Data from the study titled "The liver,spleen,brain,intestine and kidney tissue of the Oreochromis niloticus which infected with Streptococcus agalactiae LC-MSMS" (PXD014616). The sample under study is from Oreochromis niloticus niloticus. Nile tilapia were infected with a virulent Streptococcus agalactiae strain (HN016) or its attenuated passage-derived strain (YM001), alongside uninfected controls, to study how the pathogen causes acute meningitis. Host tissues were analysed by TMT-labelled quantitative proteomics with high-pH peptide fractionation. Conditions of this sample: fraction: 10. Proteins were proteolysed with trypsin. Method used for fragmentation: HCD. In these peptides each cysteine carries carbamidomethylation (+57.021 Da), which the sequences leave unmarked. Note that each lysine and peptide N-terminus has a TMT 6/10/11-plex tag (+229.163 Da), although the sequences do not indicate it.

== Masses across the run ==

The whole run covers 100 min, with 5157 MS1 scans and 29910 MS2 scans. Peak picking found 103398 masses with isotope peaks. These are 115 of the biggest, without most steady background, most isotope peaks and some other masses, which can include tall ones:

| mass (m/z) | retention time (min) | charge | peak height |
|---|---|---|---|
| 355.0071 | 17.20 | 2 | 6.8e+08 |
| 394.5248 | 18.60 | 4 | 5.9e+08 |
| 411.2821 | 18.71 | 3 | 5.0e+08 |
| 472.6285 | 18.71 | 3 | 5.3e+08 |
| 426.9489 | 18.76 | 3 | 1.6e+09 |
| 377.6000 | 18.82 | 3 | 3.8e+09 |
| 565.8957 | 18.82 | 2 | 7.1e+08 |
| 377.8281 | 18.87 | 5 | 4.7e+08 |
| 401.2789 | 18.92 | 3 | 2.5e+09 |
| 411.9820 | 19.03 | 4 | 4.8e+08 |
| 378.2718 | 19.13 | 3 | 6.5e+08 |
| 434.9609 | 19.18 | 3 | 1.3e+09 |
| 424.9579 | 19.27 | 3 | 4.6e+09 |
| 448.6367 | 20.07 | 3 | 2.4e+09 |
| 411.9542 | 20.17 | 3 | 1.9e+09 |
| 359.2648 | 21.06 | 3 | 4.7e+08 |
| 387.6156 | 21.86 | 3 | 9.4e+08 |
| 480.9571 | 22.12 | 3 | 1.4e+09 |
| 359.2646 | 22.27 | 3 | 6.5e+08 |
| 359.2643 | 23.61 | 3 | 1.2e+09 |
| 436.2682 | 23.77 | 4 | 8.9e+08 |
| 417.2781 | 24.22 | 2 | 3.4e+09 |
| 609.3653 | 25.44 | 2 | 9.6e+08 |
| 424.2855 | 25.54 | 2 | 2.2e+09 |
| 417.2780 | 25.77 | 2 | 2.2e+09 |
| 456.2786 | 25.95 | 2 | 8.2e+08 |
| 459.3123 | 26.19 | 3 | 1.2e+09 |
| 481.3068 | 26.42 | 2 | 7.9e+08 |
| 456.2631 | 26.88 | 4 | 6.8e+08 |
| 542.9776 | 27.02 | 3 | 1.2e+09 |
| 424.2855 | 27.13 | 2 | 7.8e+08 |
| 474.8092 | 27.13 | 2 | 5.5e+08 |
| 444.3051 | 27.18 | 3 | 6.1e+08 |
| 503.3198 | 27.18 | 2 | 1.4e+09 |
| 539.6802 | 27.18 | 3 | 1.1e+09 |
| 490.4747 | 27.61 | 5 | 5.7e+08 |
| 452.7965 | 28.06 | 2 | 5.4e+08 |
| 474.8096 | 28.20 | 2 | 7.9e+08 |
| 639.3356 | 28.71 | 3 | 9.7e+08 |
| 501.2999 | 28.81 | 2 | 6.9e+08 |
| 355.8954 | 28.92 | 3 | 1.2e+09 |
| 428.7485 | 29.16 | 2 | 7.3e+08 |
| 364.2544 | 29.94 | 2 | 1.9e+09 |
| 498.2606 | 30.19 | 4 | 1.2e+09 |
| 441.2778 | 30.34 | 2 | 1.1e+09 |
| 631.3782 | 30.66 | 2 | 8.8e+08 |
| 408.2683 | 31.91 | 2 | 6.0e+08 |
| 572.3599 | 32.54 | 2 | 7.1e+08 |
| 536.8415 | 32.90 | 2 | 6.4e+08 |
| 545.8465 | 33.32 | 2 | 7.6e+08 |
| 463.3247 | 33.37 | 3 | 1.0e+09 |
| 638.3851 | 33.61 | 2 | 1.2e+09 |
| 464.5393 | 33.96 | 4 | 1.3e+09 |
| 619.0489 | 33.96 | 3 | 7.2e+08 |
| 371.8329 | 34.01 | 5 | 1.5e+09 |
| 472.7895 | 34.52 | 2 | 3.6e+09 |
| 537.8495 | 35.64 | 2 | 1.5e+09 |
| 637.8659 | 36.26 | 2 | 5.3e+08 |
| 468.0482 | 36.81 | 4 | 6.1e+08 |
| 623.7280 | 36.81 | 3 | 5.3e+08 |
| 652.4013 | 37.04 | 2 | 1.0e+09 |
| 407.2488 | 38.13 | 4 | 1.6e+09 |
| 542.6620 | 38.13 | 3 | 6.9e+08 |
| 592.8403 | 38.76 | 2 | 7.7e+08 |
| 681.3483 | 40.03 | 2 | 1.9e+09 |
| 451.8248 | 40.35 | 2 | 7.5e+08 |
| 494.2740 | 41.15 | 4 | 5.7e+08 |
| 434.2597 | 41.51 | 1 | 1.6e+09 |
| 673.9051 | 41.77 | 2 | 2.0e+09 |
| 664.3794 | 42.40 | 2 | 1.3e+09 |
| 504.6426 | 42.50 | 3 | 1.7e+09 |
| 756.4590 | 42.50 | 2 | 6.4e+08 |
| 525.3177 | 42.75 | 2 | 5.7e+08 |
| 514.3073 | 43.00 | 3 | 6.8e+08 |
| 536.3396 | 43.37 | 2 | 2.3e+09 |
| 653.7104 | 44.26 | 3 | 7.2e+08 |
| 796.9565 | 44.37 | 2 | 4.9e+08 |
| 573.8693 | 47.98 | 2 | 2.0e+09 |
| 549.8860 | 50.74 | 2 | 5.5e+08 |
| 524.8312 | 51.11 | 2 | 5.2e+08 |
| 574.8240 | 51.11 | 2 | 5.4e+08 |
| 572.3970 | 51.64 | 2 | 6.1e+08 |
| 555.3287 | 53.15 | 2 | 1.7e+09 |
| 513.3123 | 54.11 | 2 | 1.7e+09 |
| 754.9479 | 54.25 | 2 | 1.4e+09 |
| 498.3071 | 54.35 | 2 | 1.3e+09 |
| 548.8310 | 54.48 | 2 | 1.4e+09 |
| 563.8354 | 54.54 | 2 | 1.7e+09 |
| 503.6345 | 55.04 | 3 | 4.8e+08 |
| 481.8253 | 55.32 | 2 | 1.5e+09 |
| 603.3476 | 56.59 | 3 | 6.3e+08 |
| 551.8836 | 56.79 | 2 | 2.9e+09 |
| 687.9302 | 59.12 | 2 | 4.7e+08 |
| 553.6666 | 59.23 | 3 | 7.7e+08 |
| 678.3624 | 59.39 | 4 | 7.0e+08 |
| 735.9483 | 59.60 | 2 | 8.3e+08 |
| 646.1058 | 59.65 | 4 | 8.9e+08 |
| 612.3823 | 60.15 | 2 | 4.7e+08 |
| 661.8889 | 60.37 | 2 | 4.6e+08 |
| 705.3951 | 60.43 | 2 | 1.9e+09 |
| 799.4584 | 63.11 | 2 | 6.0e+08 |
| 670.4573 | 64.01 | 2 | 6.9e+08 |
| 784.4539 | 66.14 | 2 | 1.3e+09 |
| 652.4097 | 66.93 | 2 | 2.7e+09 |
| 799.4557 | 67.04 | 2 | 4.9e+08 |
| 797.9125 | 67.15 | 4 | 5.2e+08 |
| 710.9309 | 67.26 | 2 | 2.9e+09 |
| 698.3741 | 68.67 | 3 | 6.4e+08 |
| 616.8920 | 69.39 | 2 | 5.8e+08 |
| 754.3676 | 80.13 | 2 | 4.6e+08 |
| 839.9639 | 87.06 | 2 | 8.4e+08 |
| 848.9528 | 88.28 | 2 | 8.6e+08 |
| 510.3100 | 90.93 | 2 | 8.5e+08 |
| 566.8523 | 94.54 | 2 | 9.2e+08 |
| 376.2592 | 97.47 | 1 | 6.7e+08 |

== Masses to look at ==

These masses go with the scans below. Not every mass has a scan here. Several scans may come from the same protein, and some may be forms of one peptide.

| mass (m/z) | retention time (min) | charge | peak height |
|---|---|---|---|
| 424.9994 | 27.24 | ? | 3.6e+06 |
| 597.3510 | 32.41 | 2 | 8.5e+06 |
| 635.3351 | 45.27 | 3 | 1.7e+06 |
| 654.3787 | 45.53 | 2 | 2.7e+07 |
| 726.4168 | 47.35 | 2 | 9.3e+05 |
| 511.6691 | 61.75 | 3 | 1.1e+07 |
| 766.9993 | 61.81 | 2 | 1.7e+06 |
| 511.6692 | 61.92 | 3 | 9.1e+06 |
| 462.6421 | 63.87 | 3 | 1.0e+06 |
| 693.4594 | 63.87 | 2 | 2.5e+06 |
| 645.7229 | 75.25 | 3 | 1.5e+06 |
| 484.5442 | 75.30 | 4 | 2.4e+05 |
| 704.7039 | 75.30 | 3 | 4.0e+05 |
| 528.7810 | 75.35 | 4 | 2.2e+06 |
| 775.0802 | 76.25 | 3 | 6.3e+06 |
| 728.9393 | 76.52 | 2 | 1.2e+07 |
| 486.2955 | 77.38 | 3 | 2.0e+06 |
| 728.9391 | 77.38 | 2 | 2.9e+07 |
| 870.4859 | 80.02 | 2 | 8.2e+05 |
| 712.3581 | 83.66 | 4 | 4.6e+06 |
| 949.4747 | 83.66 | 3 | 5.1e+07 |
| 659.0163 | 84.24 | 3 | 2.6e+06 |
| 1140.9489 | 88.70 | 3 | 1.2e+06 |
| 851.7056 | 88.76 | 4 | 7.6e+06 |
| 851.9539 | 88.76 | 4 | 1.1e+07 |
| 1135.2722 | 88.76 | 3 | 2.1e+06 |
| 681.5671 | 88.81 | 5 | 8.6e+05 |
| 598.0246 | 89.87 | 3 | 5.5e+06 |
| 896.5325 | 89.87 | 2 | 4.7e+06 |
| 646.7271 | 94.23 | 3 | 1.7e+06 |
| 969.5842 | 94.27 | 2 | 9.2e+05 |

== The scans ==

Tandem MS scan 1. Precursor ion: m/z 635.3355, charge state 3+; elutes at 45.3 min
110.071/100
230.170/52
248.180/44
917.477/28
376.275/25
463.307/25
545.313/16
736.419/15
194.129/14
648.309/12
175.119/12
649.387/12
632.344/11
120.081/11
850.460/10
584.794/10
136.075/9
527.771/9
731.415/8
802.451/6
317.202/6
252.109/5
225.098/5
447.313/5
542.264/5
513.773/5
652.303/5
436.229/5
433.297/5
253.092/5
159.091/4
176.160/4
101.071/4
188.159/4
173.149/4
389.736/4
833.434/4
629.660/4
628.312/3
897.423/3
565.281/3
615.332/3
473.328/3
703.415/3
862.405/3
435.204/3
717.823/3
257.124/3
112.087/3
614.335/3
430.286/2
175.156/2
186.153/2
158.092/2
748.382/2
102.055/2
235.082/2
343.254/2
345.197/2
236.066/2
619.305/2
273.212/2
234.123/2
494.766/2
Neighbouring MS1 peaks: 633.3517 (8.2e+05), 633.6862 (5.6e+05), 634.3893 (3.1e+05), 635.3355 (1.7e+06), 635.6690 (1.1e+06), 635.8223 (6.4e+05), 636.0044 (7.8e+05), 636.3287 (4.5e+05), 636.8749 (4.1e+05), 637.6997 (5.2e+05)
Peak labels:
110.071  Imm-H
230.170  intact tag
917.477  b7
376.275  y1
463.307  y2
545.313  b3
736.419  y4
649.387  y3
632.344  b4
850.460  y5
584.794  b9^2
527.771  b8^2
731.415  b5
802.451  b6
317.202  b1
252.109  internal-HN
225.098  internal-DH-CO
253.092  internal-DH
159.091  Imm-W
833.434  y5-NH3
629.660  prec-NH3^3
628.312  b10^2
703.415  a5
614.335  b4-H2O
430.286  b2
619.305  b10-H2O^2
Leading candidate: SIDSVADHNSWSK [99%]

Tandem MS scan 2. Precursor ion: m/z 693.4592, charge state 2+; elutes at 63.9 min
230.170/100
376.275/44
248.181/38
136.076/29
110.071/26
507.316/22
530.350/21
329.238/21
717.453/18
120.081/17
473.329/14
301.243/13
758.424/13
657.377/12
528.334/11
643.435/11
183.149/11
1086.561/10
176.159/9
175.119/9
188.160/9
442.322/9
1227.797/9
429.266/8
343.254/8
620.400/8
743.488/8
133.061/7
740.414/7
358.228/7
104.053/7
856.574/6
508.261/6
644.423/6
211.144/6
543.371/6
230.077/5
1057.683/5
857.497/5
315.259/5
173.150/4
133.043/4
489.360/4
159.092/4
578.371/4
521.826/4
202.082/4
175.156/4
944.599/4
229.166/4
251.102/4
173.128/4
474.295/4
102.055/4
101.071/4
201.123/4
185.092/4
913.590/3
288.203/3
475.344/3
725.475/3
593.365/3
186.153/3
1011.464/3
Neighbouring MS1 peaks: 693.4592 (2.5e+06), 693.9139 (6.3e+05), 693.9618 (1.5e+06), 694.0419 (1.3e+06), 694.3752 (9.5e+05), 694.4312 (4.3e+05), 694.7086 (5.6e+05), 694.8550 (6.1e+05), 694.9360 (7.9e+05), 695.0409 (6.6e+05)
Peak labels:
230.170  intact tag
376.275  y1
530.350  y3
329.238  b1
473.329  y2
301.243  a1
643.435  y4
442.322  b2
743.488  b5
856.574  b6
644.423  b4
543.371  b3
1057.683  y8
944.599  y7
913.590  b7
725.475  b5-H2O
Leading candidate: VLTTVLGPK [99%]

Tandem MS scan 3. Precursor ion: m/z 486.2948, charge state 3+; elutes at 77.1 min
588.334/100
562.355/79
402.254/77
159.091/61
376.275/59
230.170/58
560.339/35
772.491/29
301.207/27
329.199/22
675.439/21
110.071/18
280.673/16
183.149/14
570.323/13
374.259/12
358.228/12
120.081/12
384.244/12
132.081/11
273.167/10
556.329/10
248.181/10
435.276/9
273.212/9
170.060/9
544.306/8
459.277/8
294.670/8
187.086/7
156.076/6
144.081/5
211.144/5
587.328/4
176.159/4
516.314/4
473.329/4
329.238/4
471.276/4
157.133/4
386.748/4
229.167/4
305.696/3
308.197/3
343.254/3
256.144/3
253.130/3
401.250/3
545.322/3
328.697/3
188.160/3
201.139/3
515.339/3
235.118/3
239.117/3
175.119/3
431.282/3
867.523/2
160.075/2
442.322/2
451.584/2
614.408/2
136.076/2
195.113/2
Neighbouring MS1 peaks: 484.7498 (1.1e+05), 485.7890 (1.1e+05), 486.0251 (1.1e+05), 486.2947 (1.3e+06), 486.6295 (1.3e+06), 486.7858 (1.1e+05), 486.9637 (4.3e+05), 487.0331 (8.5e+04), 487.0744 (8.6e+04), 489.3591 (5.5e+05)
Peak labels:
588.334  b3
562.355  y2
402.254  b2
159.091  Imm-W
376.275  y1
230.170  intact tag
560.339  a3
772.491  y4
301.207  b1
675.439  y3
183.149  internal-PL-CO
570.323  b3-H2O
374.259  a2
384.244  b2-H2O
273.167  y2-NH3^2
435.276  y5^2
273.212  a1
211.144  internal-PL
386.748  y4^2
308.197  internal-PPL
545.322  y2-NH3
195.113  internal-PP
Leading candidate: ATWPPLWK [99%]

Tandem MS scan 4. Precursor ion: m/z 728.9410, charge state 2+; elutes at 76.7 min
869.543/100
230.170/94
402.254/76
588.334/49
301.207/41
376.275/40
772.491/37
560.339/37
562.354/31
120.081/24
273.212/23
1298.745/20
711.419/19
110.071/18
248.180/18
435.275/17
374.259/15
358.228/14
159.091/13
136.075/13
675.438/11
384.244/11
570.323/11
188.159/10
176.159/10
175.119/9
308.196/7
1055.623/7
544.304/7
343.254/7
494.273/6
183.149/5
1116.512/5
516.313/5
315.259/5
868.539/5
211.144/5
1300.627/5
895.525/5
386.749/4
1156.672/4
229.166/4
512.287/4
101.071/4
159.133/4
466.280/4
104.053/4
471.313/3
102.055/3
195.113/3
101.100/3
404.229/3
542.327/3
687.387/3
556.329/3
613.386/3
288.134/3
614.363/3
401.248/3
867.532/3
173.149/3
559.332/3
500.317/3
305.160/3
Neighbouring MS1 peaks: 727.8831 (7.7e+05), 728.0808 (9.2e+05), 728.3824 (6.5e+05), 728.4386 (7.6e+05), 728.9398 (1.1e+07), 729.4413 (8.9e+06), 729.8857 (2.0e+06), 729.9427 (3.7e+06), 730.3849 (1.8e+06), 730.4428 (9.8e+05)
The same neutral mass as scan 3, in a different charge state and at about the same time. The peaks in common include that scan's b2, b3, y1, y2, y3, y4, y4^2 and y5^2.
Peak labels:
869.543  y5
230.170  intact tag
402.254  b2
588.334  b3
301.207  b1
376.275  y1
772.491  y4
560.339  a3
562.354  y2
273.212  a1
435.275  y5^2
374.259  a2
159.091  Imm-W
675.438  y3
384.244  b2-H2O
570.323  b3-H2O
308.196  internal-PPL
1055.623  y6
494.273  internal-WPPL
183.149  internal-PL-CO
211.144  internal-PL
895.525  b6
386.749  y4^2
1156.672  y7
195.113  internal-PP
288.134  internal-TW
867.532  a6
Leading candidate: ATWPPLWK [99%]

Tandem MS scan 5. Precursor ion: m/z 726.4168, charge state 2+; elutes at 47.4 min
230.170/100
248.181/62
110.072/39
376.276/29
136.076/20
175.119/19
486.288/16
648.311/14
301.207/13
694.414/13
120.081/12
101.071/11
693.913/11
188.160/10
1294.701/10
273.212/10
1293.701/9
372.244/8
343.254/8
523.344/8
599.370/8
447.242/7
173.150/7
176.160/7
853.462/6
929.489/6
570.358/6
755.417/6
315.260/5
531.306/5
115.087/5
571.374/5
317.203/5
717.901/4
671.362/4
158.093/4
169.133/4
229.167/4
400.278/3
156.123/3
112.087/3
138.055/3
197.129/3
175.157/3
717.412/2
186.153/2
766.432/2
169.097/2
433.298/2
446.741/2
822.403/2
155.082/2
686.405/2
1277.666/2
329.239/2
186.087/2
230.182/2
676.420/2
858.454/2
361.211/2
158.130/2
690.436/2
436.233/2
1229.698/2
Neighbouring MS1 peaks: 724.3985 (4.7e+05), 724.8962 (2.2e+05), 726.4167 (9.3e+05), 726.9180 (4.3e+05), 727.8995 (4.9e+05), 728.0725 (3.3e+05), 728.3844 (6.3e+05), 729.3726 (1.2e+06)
Peak labels:
230.170  intact tag
376.276  y1
486.288  b3
301.207  b1
120.081  Imm-F
273.212  a1
372.244  b2
523.344  y2
599.370  b4
853.462  y5
929.489  b7
571.374  a4
717.901  prec-NH3^2
717.412  prec-H2O^2
766.432  y4
686.405  b5
Leading candidate: AANISNEFK [99%]

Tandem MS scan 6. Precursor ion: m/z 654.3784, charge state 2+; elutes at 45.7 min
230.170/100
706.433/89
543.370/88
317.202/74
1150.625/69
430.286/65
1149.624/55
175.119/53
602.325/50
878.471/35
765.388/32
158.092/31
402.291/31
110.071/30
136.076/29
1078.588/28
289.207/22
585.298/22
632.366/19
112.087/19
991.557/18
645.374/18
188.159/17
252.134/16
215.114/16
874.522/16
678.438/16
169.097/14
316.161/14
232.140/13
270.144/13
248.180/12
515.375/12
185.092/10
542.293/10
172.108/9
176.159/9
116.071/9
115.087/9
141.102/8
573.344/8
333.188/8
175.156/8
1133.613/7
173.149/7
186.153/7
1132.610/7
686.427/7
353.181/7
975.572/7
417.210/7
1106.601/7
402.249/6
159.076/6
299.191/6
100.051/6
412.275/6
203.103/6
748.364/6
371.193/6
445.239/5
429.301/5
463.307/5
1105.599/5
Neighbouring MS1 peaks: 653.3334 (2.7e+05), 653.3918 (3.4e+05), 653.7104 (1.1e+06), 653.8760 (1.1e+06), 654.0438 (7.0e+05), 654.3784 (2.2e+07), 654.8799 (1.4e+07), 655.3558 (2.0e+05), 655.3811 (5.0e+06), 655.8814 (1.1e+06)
Peak labels:
230.170  intact tag
706.433  b4
543.370  b3
317.202  b1
430.286  b2
175.119  y1
602.325  y6
878.471  y8
765.388  y7
158.092  y1-NH3
402.291  a2
136.076  Imm-Y
289.207  a1
585.298  y6-NH3
112.087  Imm-R-NH3
991.557  y9
645.374  prec-H2O^2
252.134  internal-PAT-H2O
215.114  y2-NH3
874.522  b6
678.438  a4
169.097  internal-PA
316.161  y3-NH3
232.140  y2
270.144  internal-PAT
515.375  a3
185.092  internal-TT-H2O
141.102  internal-PA-CO
333.188  y3
975.572  b7
417.210  y4-NH3
159.076  internal-TG
412.275  b2-H2O
203.103  internal-TT
748.364  y7-NH3
371.193  internal-PATT
Leading candidate: SILYPATTGR [80%] or SLLYPATTGR [20%]
Leucine and isoleucine cannot be told apart here.

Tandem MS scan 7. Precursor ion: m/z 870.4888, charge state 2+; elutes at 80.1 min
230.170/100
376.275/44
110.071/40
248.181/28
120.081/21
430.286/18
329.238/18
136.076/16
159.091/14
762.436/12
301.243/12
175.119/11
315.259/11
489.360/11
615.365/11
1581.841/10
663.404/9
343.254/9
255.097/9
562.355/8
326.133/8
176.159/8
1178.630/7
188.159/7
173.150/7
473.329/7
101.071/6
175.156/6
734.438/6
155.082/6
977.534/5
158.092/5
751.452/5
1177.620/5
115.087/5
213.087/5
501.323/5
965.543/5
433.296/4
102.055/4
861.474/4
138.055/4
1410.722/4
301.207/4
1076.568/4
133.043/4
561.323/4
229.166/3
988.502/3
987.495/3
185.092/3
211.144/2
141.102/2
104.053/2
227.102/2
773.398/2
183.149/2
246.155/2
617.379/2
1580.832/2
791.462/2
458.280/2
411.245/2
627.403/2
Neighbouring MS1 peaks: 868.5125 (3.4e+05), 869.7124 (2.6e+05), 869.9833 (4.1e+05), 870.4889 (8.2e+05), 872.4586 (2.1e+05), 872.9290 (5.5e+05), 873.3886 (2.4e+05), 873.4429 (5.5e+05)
Peak labels:
230.170  intact tag
376.275  y1
120.081  Imm-F
430.286  b2
329.238  b1
159.091  Imm-W
762.436  b5
301.243  a1
615.365  b4
663.404  y3
562.355  y2
1178.630  b8 isotope
473.329  a3
101.071  Imm-Q
734.438  a5
977.534  y5
1177.620  b8
501.323  b3
861.474  prec-NH3^2
1076.568  b7
791.462  y4
Leading candidate: VTANFWQTWK with an M+1 precursor [99%]

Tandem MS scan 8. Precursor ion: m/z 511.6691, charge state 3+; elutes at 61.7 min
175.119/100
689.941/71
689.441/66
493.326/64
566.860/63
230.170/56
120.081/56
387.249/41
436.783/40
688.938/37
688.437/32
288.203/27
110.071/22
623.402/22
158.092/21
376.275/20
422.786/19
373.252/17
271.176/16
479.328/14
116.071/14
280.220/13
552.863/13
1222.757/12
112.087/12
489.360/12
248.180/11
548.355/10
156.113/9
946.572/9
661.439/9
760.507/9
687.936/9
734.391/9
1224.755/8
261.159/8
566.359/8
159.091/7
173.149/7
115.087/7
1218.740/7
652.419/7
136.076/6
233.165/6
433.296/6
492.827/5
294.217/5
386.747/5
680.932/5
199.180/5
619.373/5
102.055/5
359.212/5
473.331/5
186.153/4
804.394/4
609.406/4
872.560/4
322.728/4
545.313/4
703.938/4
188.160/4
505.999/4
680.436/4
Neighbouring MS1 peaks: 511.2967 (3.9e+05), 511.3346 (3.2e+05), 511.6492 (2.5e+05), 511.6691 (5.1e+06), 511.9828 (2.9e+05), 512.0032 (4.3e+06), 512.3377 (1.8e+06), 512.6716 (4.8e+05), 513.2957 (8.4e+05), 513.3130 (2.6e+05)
Peak labels:
175.119  y1
493.326  b5^2
566.860  b6^2
230.170  intact tag
120.081  Imm-F
387.249  b3^2
436.783  b4^2
288.203  y2
623.402  b7^2
158.092  y1-NH3
271.176  y2-NH3
112.087  Imm-R-NH3
548.355  y4
946.572  y8
661.439  y5
760.507  y6
261.159  internal-IF
233.165  internal-IF-CO
294.217  b1^2
102.055  Imm-E
872.560  b4
322.728  b2^2
505.999  prec-NH3^3
Leading candidate: KGEVIFLLR [99%]

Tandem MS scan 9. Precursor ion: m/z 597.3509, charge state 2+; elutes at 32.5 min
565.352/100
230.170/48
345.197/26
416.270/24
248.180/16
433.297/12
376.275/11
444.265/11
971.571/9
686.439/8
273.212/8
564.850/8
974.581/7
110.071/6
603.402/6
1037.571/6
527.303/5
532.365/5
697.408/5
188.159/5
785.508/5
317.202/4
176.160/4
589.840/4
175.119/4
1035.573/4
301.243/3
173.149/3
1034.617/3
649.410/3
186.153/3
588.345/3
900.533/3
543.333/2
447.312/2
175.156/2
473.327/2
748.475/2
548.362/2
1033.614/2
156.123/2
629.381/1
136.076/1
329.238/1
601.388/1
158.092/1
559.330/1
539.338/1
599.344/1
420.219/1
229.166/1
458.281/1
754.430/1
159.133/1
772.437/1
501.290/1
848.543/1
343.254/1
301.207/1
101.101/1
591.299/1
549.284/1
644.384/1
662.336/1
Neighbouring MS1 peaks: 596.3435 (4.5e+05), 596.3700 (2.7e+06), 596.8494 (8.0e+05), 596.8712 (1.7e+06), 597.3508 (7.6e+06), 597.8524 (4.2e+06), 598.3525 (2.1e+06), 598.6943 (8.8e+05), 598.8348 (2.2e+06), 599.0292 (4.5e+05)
Peak labels:
565.352  prec-CH4SO^2
230.170  intact tag
345.197  b1
416.270  a2
433.297  y2
376.275  y1
444.265  b2
686.439  y5-CH4SO
603.402  y4
527.303  b3-CH4SO
532.365  y3
697.408  b5-CH4SO
785.508  y6-CH4SO
317.202  a1
588.345  prec-H2O^2
754.430  b6-CH4SO
591.299  b3
662.336  b4
Leading candidate: DVM[+15.9949]AVGK [99%]
Probable co-eluting peptide: DVVTTAK, 2+, precursor 596.37. Ions: y2 447.312, b3 543.333, y3 548.362, b4 644.384, y4 649.410, y5 748.475

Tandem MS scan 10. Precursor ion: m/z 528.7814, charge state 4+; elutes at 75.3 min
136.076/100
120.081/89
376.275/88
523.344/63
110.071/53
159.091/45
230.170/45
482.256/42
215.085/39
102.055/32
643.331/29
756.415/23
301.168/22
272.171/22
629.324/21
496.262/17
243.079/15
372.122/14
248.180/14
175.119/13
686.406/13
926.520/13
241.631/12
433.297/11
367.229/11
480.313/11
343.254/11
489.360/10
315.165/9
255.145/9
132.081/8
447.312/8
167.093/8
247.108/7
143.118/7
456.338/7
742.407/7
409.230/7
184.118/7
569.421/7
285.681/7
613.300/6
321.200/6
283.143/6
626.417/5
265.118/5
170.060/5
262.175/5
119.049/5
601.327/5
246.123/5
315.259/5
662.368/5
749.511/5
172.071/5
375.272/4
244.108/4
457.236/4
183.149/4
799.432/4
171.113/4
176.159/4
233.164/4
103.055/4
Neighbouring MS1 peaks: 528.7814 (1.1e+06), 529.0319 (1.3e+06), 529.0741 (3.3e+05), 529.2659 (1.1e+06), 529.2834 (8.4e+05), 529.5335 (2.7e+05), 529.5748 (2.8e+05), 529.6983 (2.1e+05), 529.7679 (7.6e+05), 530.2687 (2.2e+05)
Peak labels:
120.081  Imm-F
110.071  Imm-H
159.091  Imm-W
230.170  intact tag
482.256  b2
643.331  y5
756.415  y6
272.171  y2
629.324  b3
496.262  y4
175.119  y1
926.520  y8
241.631  b2^2
367.229  b1
315.165  b3^2
255.145  y2-NH3
143.118  internal-LG-CO
742.407  b4
409.230  y3
184.118  b1^2
613.300  b9-H2O^2
601.327  a3
172.071  internal-GN
244.108  internal-WG
457.236  b6^2
799.432  b5
171.113  internal-LG
Leading candidate: HDFLGNSWGILFSHPR [99%]

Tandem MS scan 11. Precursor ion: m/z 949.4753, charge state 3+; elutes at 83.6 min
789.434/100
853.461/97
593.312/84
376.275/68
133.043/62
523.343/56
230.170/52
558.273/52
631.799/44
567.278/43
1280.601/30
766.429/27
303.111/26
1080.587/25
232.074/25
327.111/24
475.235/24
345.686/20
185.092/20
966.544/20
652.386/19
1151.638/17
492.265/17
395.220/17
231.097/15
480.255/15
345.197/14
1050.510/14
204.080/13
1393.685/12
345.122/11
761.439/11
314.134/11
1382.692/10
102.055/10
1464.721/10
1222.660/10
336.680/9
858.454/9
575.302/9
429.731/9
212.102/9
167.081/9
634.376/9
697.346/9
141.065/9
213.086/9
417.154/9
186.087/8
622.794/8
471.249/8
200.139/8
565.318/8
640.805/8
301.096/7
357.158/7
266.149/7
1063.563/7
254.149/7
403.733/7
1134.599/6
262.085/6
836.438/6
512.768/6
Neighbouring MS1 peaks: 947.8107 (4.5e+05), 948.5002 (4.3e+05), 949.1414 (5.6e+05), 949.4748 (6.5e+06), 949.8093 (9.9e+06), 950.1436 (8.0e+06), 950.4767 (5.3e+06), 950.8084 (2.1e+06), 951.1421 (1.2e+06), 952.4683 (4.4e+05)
Relative to scan 5, this peptide measures about 1394.59 Da heavier. Recurring here: that scan's y1, y2, y4 and y5.
Peak labels:
789.434  b5
853.461  y5
593.312  b3
376.275  y1
133.043  Imm-C(cam)
523.343  y2
230.170  intact tag
1280.601  b9
766.429  y4
303.111  internal-ACA
1080.587  y7
232.074  internal-AC
966.544  y6
652.386  y3
492.265  b2
231.097  internal-TE
345.197  b1
1050.510  b7
204.080  internal-AC-CO
1393.685  b10
761.439  a5
1382.692  y10
102.055  Imm-E
1464.721  b11
1222.660  y9
575.302  b3-H2O
634.376  y3-H2O
213.086  internal-TE-H2O
417.154  internal-CAAN
186.087  internal-AN
565.318  a3
357.158  internal-PVC
1063.563  y7-NH3
1134.599  y8-NH3
262.085  internal-CT
836.438  y5-NH3
Leading candidate: DFTPVCTTELACAANISNEFK [99%]

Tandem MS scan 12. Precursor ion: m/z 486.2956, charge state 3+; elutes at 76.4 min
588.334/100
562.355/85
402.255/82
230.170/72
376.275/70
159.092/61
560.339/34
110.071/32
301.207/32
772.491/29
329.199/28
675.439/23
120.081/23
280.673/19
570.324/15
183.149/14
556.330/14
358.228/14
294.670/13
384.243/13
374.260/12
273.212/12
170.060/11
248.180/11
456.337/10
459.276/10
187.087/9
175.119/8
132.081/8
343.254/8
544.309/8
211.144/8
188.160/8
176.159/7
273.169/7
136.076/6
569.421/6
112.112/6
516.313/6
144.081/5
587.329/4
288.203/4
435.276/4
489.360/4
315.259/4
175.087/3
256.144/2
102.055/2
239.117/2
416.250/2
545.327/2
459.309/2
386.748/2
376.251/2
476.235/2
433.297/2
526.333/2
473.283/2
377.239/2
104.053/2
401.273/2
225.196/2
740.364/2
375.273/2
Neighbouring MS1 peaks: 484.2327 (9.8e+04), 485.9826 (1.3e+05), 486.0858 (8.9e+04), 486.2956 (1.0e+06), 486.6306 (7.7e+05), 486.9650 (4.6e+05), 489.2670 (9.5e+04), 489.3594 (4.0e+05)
Same precursor as scan 3. The peaks in common include that scan's b2, b3, y1, y2, y3, y4, y4^2 and y5^2.
Peak labels:
588.334  b3
562.355  y2
402.255  b2
230.170  intact tag
376.275  y1
159.092  Imm-W
560.339  a3
301.207  b1
772.491  y4
675.439  y3
570.324  b3-H2O
183.149  internal-PL-CO
384.243  b2-H2O
374.260  a2
273.212  a1
211.144  internal-PL
273.169  y2-NH3^2
435.276  y5^2
545.327  y2-NH3
386.748  y4^2
Leading candidate: ATWPPLWK [99%]

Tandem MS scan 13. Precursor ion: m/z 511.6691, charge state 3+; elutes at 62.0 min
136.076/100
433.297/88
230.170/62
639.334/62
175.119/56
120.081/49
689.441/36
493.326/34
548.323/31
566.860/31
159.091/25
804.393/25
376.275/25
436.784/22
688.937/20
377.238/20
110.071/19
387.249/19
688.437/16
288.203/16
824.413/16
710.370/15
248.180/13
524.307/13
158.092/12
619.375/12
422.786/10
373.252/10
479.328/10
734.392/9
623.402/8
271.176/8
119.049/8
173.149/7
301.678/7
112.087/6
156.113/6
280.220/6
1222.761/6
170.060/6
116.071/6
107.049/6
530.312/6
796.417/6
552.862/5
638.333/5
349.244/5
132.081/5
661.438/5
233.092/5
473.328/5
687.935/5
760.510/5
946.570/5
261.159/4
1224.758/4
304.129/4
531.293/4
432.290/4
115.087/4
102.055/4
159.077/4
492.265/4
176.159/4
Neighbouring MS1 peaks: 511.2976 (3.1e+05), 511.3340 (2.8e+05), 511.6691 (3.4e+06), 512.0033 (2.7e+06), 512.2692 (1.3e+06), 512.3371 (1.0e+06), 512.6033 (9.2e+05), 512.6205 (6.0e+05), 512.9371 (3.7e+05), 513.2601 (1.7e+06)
The same precursor as scan 8 and at about the same time. Shared peaks include scan 8's b5^2, b6^2, b7^2, y1, y2, y5, y6 and y8.
Peak labels:
230.170  intact tag
175.119  y1
120.081  Imm-F
493.326  b5^2
566.860  b6^2
436.784  b4^2
387.249  b3^2
288.203  y2
158.092  y1-NH3
623.402  b7^2
271.176  y2-NH3
112.087  Imm-R-NH3
661.438  y5
760.510  y6
946.570  y8
102.055  Imm-E
Leading candidate: KGEVIFLLR [99%]

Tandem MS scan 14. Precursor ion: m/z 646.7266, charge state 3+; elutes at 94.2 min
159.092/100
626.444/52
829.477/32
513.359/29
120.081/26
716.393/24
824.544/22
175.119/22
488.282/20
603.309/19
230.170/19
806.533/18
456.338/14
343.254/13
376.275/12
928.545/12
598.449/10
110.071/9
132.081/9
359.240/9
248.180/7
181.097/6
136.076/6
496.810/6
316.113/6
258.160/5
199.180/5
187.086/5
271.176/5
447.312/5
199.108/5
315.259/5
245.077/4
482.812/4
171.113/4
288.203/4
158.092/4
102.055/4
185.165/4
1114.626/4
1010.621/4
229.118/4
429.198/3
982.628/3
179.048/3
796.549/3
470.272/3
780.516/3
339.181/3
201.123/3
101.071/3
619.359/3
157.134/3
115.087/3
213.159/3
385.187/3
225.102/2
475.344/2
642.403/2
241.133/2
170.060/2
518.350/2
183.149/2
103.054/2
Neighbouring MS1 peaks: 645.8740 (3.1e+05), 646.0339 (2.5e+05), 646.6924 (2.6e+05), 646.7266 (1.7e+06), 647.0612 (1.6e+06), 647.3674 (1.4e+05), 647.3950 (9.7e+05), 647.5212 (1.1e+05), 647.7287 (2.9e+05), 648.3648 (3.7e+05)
Peak labels:
159.092  Imm-W
626.444  b4
829.477  y7
513.359  b3
716.393  y6
824.544  b6
175.119  y1
488.282  y4
603.309  y5
230.170  intact tag
806.533  b6-H2O
456.338  b2
343.254  b1
928.545  y8
598.449  a4
359.240  y3
181.097  internal-PT-H2O
316.113  internal-DEA
271.176  y2-NH3
199.108  internal-PT
315.259  a1
245.077  internal-DE
171.113  internal-LG
288.203  y2
158.092  y1-NH3
102.055  Imm-E
185.165  internal-VL-CO
1114.626  y9
1010.621  b7
229.118  internal-LD
429.198  internal-LDEA
982.628  a7
796.549  a6
470.272  y4-H2O
201.123  internal-LD-CO
213.159  internal-VL
385.187  internal-PTW
Leading candidate: LLGLPTWVLLDEALR [99%]

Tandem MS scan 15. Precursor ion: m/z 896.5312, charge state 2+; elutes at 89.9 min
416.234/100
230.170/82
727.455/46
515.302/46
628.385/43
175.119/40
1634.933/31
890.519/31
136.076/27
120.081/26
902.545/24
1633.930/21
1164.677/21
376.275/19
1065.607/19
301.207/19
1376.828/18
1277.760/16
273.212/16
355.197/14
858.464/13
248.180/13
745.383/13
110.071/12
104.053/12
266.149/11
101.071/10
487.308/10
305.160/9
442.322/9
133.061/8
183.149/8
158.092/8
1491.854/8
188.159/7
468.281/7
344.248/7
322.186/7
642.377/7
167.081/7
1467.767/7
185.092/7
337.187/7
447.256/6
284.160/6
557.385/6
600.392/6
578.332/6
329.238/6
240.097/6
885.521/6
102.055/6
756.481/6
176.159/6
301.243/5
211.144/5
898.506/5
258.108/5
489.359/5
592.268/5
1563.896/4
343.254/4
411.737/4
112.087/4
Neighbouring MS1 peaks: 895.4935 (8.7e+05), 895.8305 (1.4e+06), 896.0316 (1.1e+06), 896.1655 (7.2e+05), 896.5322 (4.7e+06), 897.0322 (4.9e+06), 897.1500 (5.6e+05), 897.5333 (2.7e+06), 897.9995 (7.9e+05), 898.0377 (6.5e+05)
Peak labels:
416.234  b2
230.170  intact tag
727.455  b5
515.302  b3
628.385  b4
175.119  y1
890.519  b6
136.076  Imm-Y
120.081  Imm-F
902.545  y8
1164.677  y10
1065.607  y9
301.207  b1
1376.828  y12
1277.760  y11
273.212  a1
355.197  internal-PSVA
266.149  internal-PSV-H2O
487.308  a3
305.160  y2-NH3
158.092  y1-NH3
1491.854  y13
468.281  internal-PSVAL
322.186  y2
167.081  internal-PS-H2O
185.092  internal-PS
284.160  internal-PSV
600.392  a4
885.521  y8-NH3
112.087  Imm-R-NH3
Leading candidate: ADVIVYPSVALLFR [99%]

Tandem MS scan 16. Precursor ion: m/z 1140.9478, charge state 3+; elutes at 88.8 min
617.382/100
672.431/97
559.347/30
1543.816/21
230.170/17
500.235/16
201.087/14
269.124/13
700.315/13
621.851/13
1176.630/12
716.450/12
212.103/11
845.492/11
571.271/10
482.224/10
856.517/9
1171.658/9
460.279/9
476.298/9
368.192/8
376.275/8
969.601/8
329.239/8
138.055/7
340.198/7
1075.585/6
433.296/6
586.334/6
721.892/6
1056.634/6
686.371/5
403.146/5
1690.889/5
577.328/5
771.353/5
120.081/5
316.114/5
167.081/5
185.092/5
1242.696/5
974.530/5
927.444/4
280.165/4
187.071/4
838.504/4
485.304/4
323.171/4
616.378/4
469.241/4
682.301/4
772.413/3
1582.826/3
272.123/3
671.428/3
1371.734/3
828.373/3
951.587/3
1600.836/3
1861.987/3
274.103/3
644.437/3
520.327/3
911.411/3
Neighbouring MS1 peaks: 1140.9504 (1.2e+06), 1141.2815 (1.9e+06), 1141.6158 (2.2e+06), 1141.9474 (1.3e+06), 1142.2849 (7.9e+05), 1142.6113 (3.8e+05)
Peak labels:
617.382  y4
672.431  b4
559.347  b3
230.170  intact tag
500.235  internal-PSLSD
201.087  internal-AE
1176.630  y9
716.450  y5
845.492  y6
571.271  internal-PSLSDA
856.517  b6
1171.658  b9
460.279  b2
376.275  y1
969.601  b7
329.239  b1
1075.585  y8
433.296  y2
1056.634  b8
403.146  internal-SDAE
120.081  Imm-F
316.114  internal-DAE
167.081  internal-PS-H2O
185.092  internal-PS
1242.696  b10
974.530  y7
187.071  internal-DA
838.504  b6-H2O
1582.826  b14-H2O
272.123  internal-AEA
1371.734  b11
951.587  b7-H2O
1600.836  b14
274.103  internal-SDA
644.437  a4
520.327  y3
Leading candidate: VMVIPSLSDAEAASLFP[+15.9949]NGVTTEEVPSGK with an M+1 precursor [90%]

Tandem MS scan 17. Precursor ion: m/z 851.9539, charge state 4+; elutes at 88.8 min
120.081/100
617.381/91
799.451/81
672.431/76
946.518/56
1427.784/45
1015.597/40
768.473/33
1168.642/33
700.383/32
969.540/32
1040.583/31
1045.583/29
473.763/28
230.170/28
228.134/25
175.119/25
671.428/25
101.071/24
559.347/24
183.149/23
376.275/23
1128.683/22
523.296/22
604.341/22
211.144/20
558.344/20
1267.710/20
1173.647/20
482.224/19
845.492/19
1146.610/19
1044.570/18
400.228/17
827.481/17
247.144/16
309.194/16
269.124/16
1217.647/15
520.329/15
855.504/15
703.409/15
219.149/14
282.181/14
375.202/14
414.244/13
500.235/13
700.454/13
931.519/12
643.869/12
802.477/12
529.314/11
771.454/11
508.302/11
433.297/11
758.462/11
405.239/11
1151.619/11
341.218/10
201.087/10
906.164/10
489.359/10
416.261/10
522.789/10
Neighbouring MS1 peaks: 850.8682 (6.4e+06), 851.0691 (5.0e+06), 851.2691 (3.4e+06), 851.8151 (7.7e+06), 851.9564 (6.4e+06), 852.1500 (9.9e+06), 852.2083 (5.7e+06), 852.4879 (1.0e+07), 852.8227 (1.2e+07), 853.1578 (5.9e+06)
Peak labels:
120.081  Imm-F
617.381  y4
672.431  b4
230.170  intact tag
559.347  b3
376.275  y1
845.492  y6
827.481  y6-H2O
309.194  y4^2
520.329  y3
414.244  y6-H2O^2
500.235  internal-PSLSD
433.297  y2
Leading candidate: VMVIPSLSDAEAASLFPN[+0.9840]GVTTEEVPSGK [75%] or VMVIPSLSDAEAASLFPNGVTTEEVPSGK with an M+1 precursor [10%]
The 1 Da shift has two readings: isotope or deamidation.

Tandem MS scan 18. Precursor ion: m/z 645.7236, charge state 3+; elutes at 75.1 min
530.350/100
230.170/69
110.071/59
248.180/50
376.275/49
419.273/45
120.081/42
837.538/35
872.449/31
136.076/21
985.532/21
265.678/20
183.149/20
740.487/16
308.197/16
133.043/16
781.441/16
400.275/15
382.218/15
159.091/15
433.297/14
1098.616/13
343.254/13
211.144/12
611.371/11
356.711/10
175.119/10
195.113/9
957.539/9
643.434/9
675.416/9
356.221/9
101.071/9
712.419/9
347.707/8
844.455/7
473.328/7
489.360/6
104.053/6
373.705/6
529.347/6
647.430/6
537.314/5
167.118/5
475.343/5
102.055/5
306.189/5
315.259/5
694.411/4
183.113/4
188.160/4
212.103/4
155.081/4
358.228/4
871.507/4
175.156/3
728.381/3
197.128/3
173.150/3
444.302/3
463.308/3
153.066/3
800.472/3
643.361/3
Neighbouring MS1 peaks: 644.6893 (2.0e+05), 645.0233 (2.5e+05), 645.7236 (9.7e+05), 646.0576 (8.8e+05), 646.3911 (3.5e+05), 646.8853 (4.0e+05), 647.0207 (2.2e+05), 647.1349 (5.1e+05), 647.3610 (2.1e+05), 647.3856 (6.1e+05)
Peak labels:
530.350  y3
230.170  intact tag
376.275  y1
419.273  y6^2
837.538  y6
872.449  b6
985.532  b7
265.678  y3^2
183.149  internal-LP-CO
740.487  y5
308.197  internal-LPP
133.043  Imm-C(cam)
400.275  b2
433.297  y2
1098.616  b8
343.254  b1
211.144  internal-LP
611.371  b4
195.113  internal-PP
957.539  a7
643.434  y4
712.419  b5
844.455  a6
167.118  internal-PP-CO
315.259  a1
694.411  b5-H2O
212.103  internal-PN
155.081  internal-GP
Leading candidate: LGPNTCILPPLPGK [99%]

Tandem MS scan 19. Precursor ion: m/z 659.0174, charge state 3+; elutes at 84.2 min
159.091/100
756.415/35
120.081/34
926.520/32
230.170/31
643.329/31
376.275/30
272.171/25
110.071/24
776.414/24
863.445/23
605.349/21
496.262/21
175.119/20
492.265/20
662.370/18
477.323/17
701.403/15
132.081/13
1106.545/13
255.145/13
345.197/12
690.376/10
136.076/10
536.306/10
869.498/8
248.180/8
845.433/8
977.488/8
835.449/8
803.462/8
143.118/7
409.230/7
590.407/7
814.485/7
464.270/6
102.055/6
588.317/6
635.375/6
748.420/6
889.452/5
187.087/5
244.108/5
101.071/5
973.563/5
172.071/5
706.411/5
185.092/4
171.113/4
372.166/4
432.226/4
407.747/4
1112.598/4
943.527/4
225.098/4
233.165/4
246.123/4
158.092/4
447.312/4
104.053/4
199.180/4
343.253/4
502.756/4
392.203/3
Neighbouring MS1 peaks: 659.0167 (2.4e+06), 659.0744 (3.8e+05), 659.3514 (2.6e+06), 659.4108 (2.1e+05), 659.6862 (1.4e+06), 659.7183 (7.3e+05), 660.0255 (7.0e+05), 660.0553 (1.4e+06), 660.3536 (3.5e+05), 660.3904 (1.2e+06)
Against scan 10, the neutral mass is about 137.07 Da lighter. Shared peaks include that scan's y1, y2, y3, y4, y5, y6 and y8. Shifted by that mass: that scan's b2 to 345.197 (b1 here), b3 to 492.265 (b2 here), b4 to 605.349 (b3 here), b5 to 662.370 (b4 here).
Peak labels:
159.091  Imm-W
756.415  y6
120.081  Imm-F
926.520  y8
230.170  intact tag
643.329  y5
272.171  y2
110.071  Imm-H
776.414  b5
863.445  b6
605.349  b3
496.262  y4
175.119  y1
492.265  b2
662.370  b4
1106.545  b8
255.145  y2-NH3
345.197  b1
869.498  y7
845.433  b6-H2O
835.449  a6
143.118  internal-LG-CO
409.230  y3
464.270  a2
748.420  a5
244.108  internal-WG
172.071  internal-GN
171.113  internal-LG
372.166  internal-FSH
432.226  internal-FLGN
1112.598  y9
225.098  internal-SH
158.092  y1-NH3
392.203  y3-NH3
Leading candidate: DFLGNSWGILFSHPR [99%]

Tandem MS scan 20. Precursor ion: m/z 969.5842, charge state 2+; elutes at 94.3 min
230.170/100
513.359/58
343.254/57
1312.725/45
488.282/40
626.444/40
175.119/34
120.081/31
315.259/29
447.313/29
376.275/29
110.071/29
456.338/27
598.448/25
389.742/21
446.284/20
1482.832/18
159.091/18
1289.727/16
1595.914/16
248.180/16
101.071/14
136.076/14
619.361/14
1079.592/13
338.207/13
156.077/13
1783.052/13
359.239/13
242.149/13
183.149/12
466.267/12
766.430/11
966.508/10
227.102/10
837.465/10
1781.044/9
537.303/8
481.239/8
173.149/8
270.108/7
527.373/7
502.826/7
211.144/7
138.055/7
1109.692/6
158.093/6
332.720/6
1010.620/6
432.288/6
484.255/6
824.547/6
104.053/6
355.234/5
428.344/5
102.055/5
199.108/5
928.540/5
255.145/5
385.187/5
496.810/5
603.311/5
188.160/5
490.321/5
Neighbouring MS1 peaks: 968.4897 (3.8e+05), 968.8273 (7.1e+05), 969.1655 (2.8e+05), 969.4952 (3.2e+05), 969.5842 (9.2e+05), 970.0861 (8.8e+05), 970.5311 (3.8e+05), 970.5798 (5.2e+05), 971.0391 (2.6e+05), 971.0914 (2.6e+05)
Same neutral mass as scan 14, in a different charge state and at about the same time. The peaks in common include scan 14's b4, b6, b7, y1, y3, y4, y5 and y8.
Peak labels:
230.170  intact tag
513.359  b3
343.254  b1
1312.725  y11
488.282  y4
626.444  b4
175.119  y1
315.259  a1
456.338  b2
598.448  a4
1482.832  y13
159.091  Imm-W
1595.914  y14
359.239  y3
183.149  internal-LP-CO
211.144  internal-LP
1109.692  b8
158.093  y1-NH3
1010.620  b7
484.255  internal-PTWV
824.547  b6
428.344  a2
102.055  Imm-E
199.108  internal-PT
928.540  y8
385.187  internal-PTW
603.311  y5
Leading candidate: LLGLPTWVLLDEALR [99%]

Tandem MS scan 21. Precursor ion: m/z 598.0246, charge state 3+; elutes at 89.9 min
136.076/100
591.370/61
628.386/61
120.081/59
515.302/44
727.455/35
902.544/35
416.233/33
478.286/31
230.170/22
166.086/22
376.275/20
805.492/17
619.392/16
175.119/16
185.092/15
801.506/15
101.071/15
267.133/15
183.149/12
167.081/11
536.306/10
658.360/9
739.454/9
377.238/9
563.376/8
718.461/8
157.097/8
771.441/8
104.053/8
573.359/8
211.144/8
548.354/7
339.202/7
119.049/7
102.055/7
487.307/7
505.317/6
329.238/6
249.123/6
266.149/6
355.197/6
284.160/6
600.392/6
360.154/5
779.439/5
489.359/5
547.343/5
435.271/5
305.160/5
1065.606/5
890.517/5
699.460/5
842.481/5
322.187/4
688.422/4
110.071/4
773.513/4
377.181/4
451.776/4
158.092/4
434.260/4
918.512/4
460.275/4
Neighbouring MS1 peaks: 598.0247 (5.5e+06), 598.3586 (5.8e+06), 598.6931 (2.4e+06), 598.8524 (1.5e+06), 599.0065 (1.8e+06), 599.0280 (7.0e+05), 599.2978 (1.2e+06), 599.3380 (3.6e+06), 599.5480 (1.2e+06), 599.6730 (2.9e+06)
Same neutral mass as scan 15, at another charge and at about the same time. The peaks in common include scan 15's b3, b4, b5, b6, y1, y2, y8 and y9.
Peak labels:
136.076  Imm-Y
628.386  b4
120.081  Imm-F
515.302  b3
727.455  b5
902.544  y8
416.233  b2
230.170  intact tag
805.492  y7
619.392  y5
175.119  y1
185.092  internal-PS
167.081  internal-PS-H2O
718.461  y6
157.097  internal-PS-CO
548.354  y4
487.307  a3
266.149  internal-PSV-H2O
355.197  internal-PSVA
284.160  internal-PSV
600.392  a4
435.271  y3
305.160  y2-NH3
1065.606  y9
890.517  b6
699.460  a5
322.187  y2
451.776  y8^2
158.092  y1-NH3
Leading candidate: ADVIVYPSVALLFR [99%]

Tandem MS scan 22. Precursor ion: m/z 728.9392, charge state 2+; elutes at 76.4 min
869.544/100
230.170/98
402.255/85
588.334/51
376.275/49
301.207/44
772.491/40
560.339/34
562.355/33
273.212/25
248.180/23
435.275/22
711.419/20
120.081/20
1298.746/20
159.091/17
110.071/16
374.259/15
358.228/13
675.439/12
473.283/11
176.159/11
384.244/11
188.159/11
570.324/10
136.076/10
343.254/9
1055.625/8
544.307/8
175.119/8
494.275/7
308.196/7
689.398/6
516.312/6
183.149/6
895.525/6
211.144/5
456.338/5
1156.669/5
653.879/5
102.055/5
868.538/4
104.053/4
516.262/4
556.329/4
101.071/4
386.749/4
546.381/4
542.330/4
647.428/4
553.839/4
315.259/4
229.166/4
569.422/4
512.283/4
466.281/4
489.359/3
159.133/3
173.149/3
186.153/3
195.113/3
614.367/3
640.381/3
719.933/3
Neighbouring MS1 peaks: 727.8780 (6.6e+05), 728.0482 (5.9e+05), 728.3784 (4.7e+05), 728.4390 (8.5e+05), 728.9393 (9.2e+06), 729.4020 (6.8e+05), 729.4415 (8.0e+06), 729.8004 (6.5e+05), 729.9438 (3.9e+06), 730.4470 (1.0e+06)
The same neutral mass as scan 12, in a different charge state and at about the same time. Shared peaks include scan 12's b2, b3, y1, y2, y3, y4, y4^2 and y5^2.
Peak labels:
869.544  y5
230.170  intact tag
402.255  b2
588.334  b3
376.275  y1
301.207  b1
772.491  y4
560.339  a3
562.355  y2
273.212  a1
435.275  y5^2
159.091  Imm-W
374.259  a2
675.439  y3
384.244  b2-H2O
570.324  b3-H2O
1055.625  y6
494.275  internal-WPPL
308.196  internal-PPL
183.149  internal-PL-CO
895.525  b6
211.144  internal-PL
1156.669  y7
386.749  y4^2
195.113  internal-PP
719.933  prec-H2O^2
Leading candidate: ATWPPLWK [99%]

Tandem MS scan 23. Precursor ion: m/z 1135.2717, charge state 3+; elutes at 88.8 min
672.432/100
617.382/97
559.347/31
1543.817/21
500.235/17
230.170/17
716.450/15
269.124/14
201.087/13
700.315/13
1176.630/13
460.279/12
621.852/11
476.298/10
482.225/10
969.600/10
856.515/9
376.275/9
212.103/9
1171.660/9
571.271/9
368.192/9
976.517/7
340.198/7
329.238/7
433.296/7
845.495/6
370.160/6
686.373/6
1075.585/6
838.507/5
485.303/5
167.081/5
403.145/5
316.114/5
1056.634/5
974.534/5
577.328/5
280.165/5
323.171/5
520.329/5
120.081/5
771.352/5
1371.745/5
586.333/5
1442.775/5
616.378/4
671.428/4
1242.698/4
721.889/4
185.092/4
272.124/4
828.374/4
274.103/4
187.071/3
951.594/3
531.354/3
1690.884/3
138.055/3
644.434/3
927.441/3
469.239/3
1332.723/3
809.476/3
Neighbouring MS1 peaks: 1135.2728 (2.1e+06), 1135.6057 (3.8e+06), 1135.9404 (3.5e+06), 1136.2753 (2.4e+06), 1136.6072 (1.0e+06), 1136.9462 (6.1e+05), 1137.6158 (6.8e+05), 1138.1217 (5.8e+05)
Peak labels:
672.432  b4
617.382  y4
559.347  b3
1543.817  y13
500.235  internal-PSLSD
230.170  intact tag
716.450  y5
269.124  internal-PNG
201.087  internal-AE
1176.630  y9
460.279  b2
969.600  b7
856.515  b6
376.275  y1
212.103  internal-PN
1171.660  b9
571.271  internal-PSLSDA
368.192  internal-PNGV
329.238  b1
433.296  y2
845.495  y6
1075.585  y8
838.507  b6-H2O
167.081  internal-PS-H2O
403.145  internal-SDAE
316.114  internal-DAE
1056.634  b8
974.534  y7
520.329  y3
120.081  Imm-F
1371.745  b11
1442.775  b12
1242.698  b10
185.092  internal-PS
272.124  internal-AEA
274.103  internal-SDA
187.071  internal-DA
951.594  b7-H2O
531.354  a3
1690.884  y14
644.434  a4
469.239  internal-PNGVT
1332.723  y11
Leading candidate: VMVIPSLSDAEAASLFPNGVTTEEVPSGK [99%]

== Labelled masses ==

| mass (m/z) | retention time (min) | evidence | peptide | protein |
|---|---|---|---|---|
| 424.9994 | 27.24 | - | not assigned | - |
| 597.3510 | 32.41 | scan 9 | DVM[+15.9949]AVGK | prdx6 |
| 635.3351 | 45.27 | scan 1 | SIDSVADHNSWSK | prdx6 |
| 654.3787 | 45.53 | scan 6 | SILYPATTGR (I or L uncertain) | prdx6 |
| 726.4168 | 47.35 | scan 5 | AANISNEFK | prdx6 |
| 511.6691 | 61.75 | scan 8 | KGEVIFLLR | NCF4 |
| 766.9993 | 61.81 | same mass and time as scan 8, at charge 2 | KGEVIFLLR | NCF4 |
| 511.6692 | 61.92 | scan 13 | KGEVIFLLR | NCF4 |
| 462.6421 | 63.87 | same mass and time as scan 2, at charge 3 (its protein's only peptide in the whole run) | VLTTVLGPK | VILL (rests on one peptide) |
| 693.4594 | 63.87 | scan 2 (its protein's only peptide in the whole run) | VLTTVLGPK | VILL (rests on one peptide) |
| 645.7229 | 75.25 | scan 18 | LGPNTCILPPLPGK | NCF4 |
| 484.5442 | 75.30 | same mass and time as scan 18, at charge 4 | LGPNTCILPPLPGK | NCF4 |
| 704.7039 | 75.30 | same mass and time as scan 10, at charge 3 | HDFLGNSWGILFSHPR | prdx6 |
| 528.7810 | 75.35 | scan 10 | HDFLGNSWGILFSHPR | prdx6 |
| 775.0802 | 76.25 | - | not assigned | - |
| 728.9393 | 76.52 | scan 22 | ATWPPLWK | Glutathione S-transferase rho (A0A669CTM8) |
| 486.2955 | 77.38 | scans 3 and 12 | ATWPPLWK | Glutathione S-transferase rho (A0A669CTM8) |
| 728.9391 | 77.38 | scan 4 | ATWPPLWK | Glutathione S-transferase rho (A0A669CTM8) |
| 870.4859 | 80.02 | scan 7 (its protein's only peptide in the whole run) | VTANFWQTWK with an M+1 precursor | XAB2 (rests on one peptide) |
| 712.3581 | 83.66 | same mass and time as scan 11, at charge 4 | DFTPVCTTELACAANISNEFK | prdx6 |
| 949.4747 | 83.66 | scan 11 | DFTPVCTTELACAANISNEFK | prdx6 |
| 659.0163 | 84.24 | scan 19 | DFLGNSWGILFSHPR | prdx6 |
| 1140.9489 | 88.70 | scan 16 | VMVIPSLSDAEAASLFP[+15.9949]NGVTTEEVPSGK with an M+1 precursor | prdx6 |
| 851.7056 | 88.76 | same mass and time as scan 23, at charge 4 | VMVIPSLSDAEAASLFPNGVTTEEVPSGK | prdx6 |
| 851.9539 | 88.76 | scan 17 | VMVIPSLSDAEAASLFPN[+0.9840]GVTTEEVPSGK (uncertain) | prdx6 |
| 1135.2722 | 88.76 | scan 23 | VMVIPSLSDAEAASLFPNGVTTEEVPSGK | prdx6 |
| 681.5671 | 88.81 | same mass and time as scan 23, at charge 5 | VMVIPSLSDAEAASLFPNGVTTEEVPSGK | prdx6 |
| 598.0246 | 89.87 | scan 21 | ADVIVYPSVALLFR | Glutathione S-transferase rho (A0A669CTM8) |
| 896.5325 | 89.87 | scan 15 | ADVIVYPSVALLFR | Glutathione S-transferase rho (A0A669CTM8) |
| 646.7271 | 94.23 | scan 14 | LLGLPTWVLLDEALR | NCF4 |
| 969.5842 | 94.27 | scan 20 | LLGLPTWVLLDEALR | NCF4 |

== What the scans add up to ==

- Scans 1, 5, 6, 9, 10, 11, 16, 17, 19 and 23: 8 peptides of Peroxiredoxin-6 (prdx6, A0A669EA08). These scans cover residues 25-61, 71-90, 144-153 and 185-213 of its 221 residues.
- Scans 3, 4, 12, 15, 21 and 22: 2 peptides of Glutathione S-transferase rho (LOC102075633, A0A669CTM8). These scans cover residues 167-180 and 206-213 of its 224 residues.
- Scans 8, 13, 14, 18 and 20: 3 peptides of Neutrophil cytosol factor 4 (NCF4, A0A669EYW1). These scans cover residues 124-137, 161-175 and 236-244 of its 393 residues.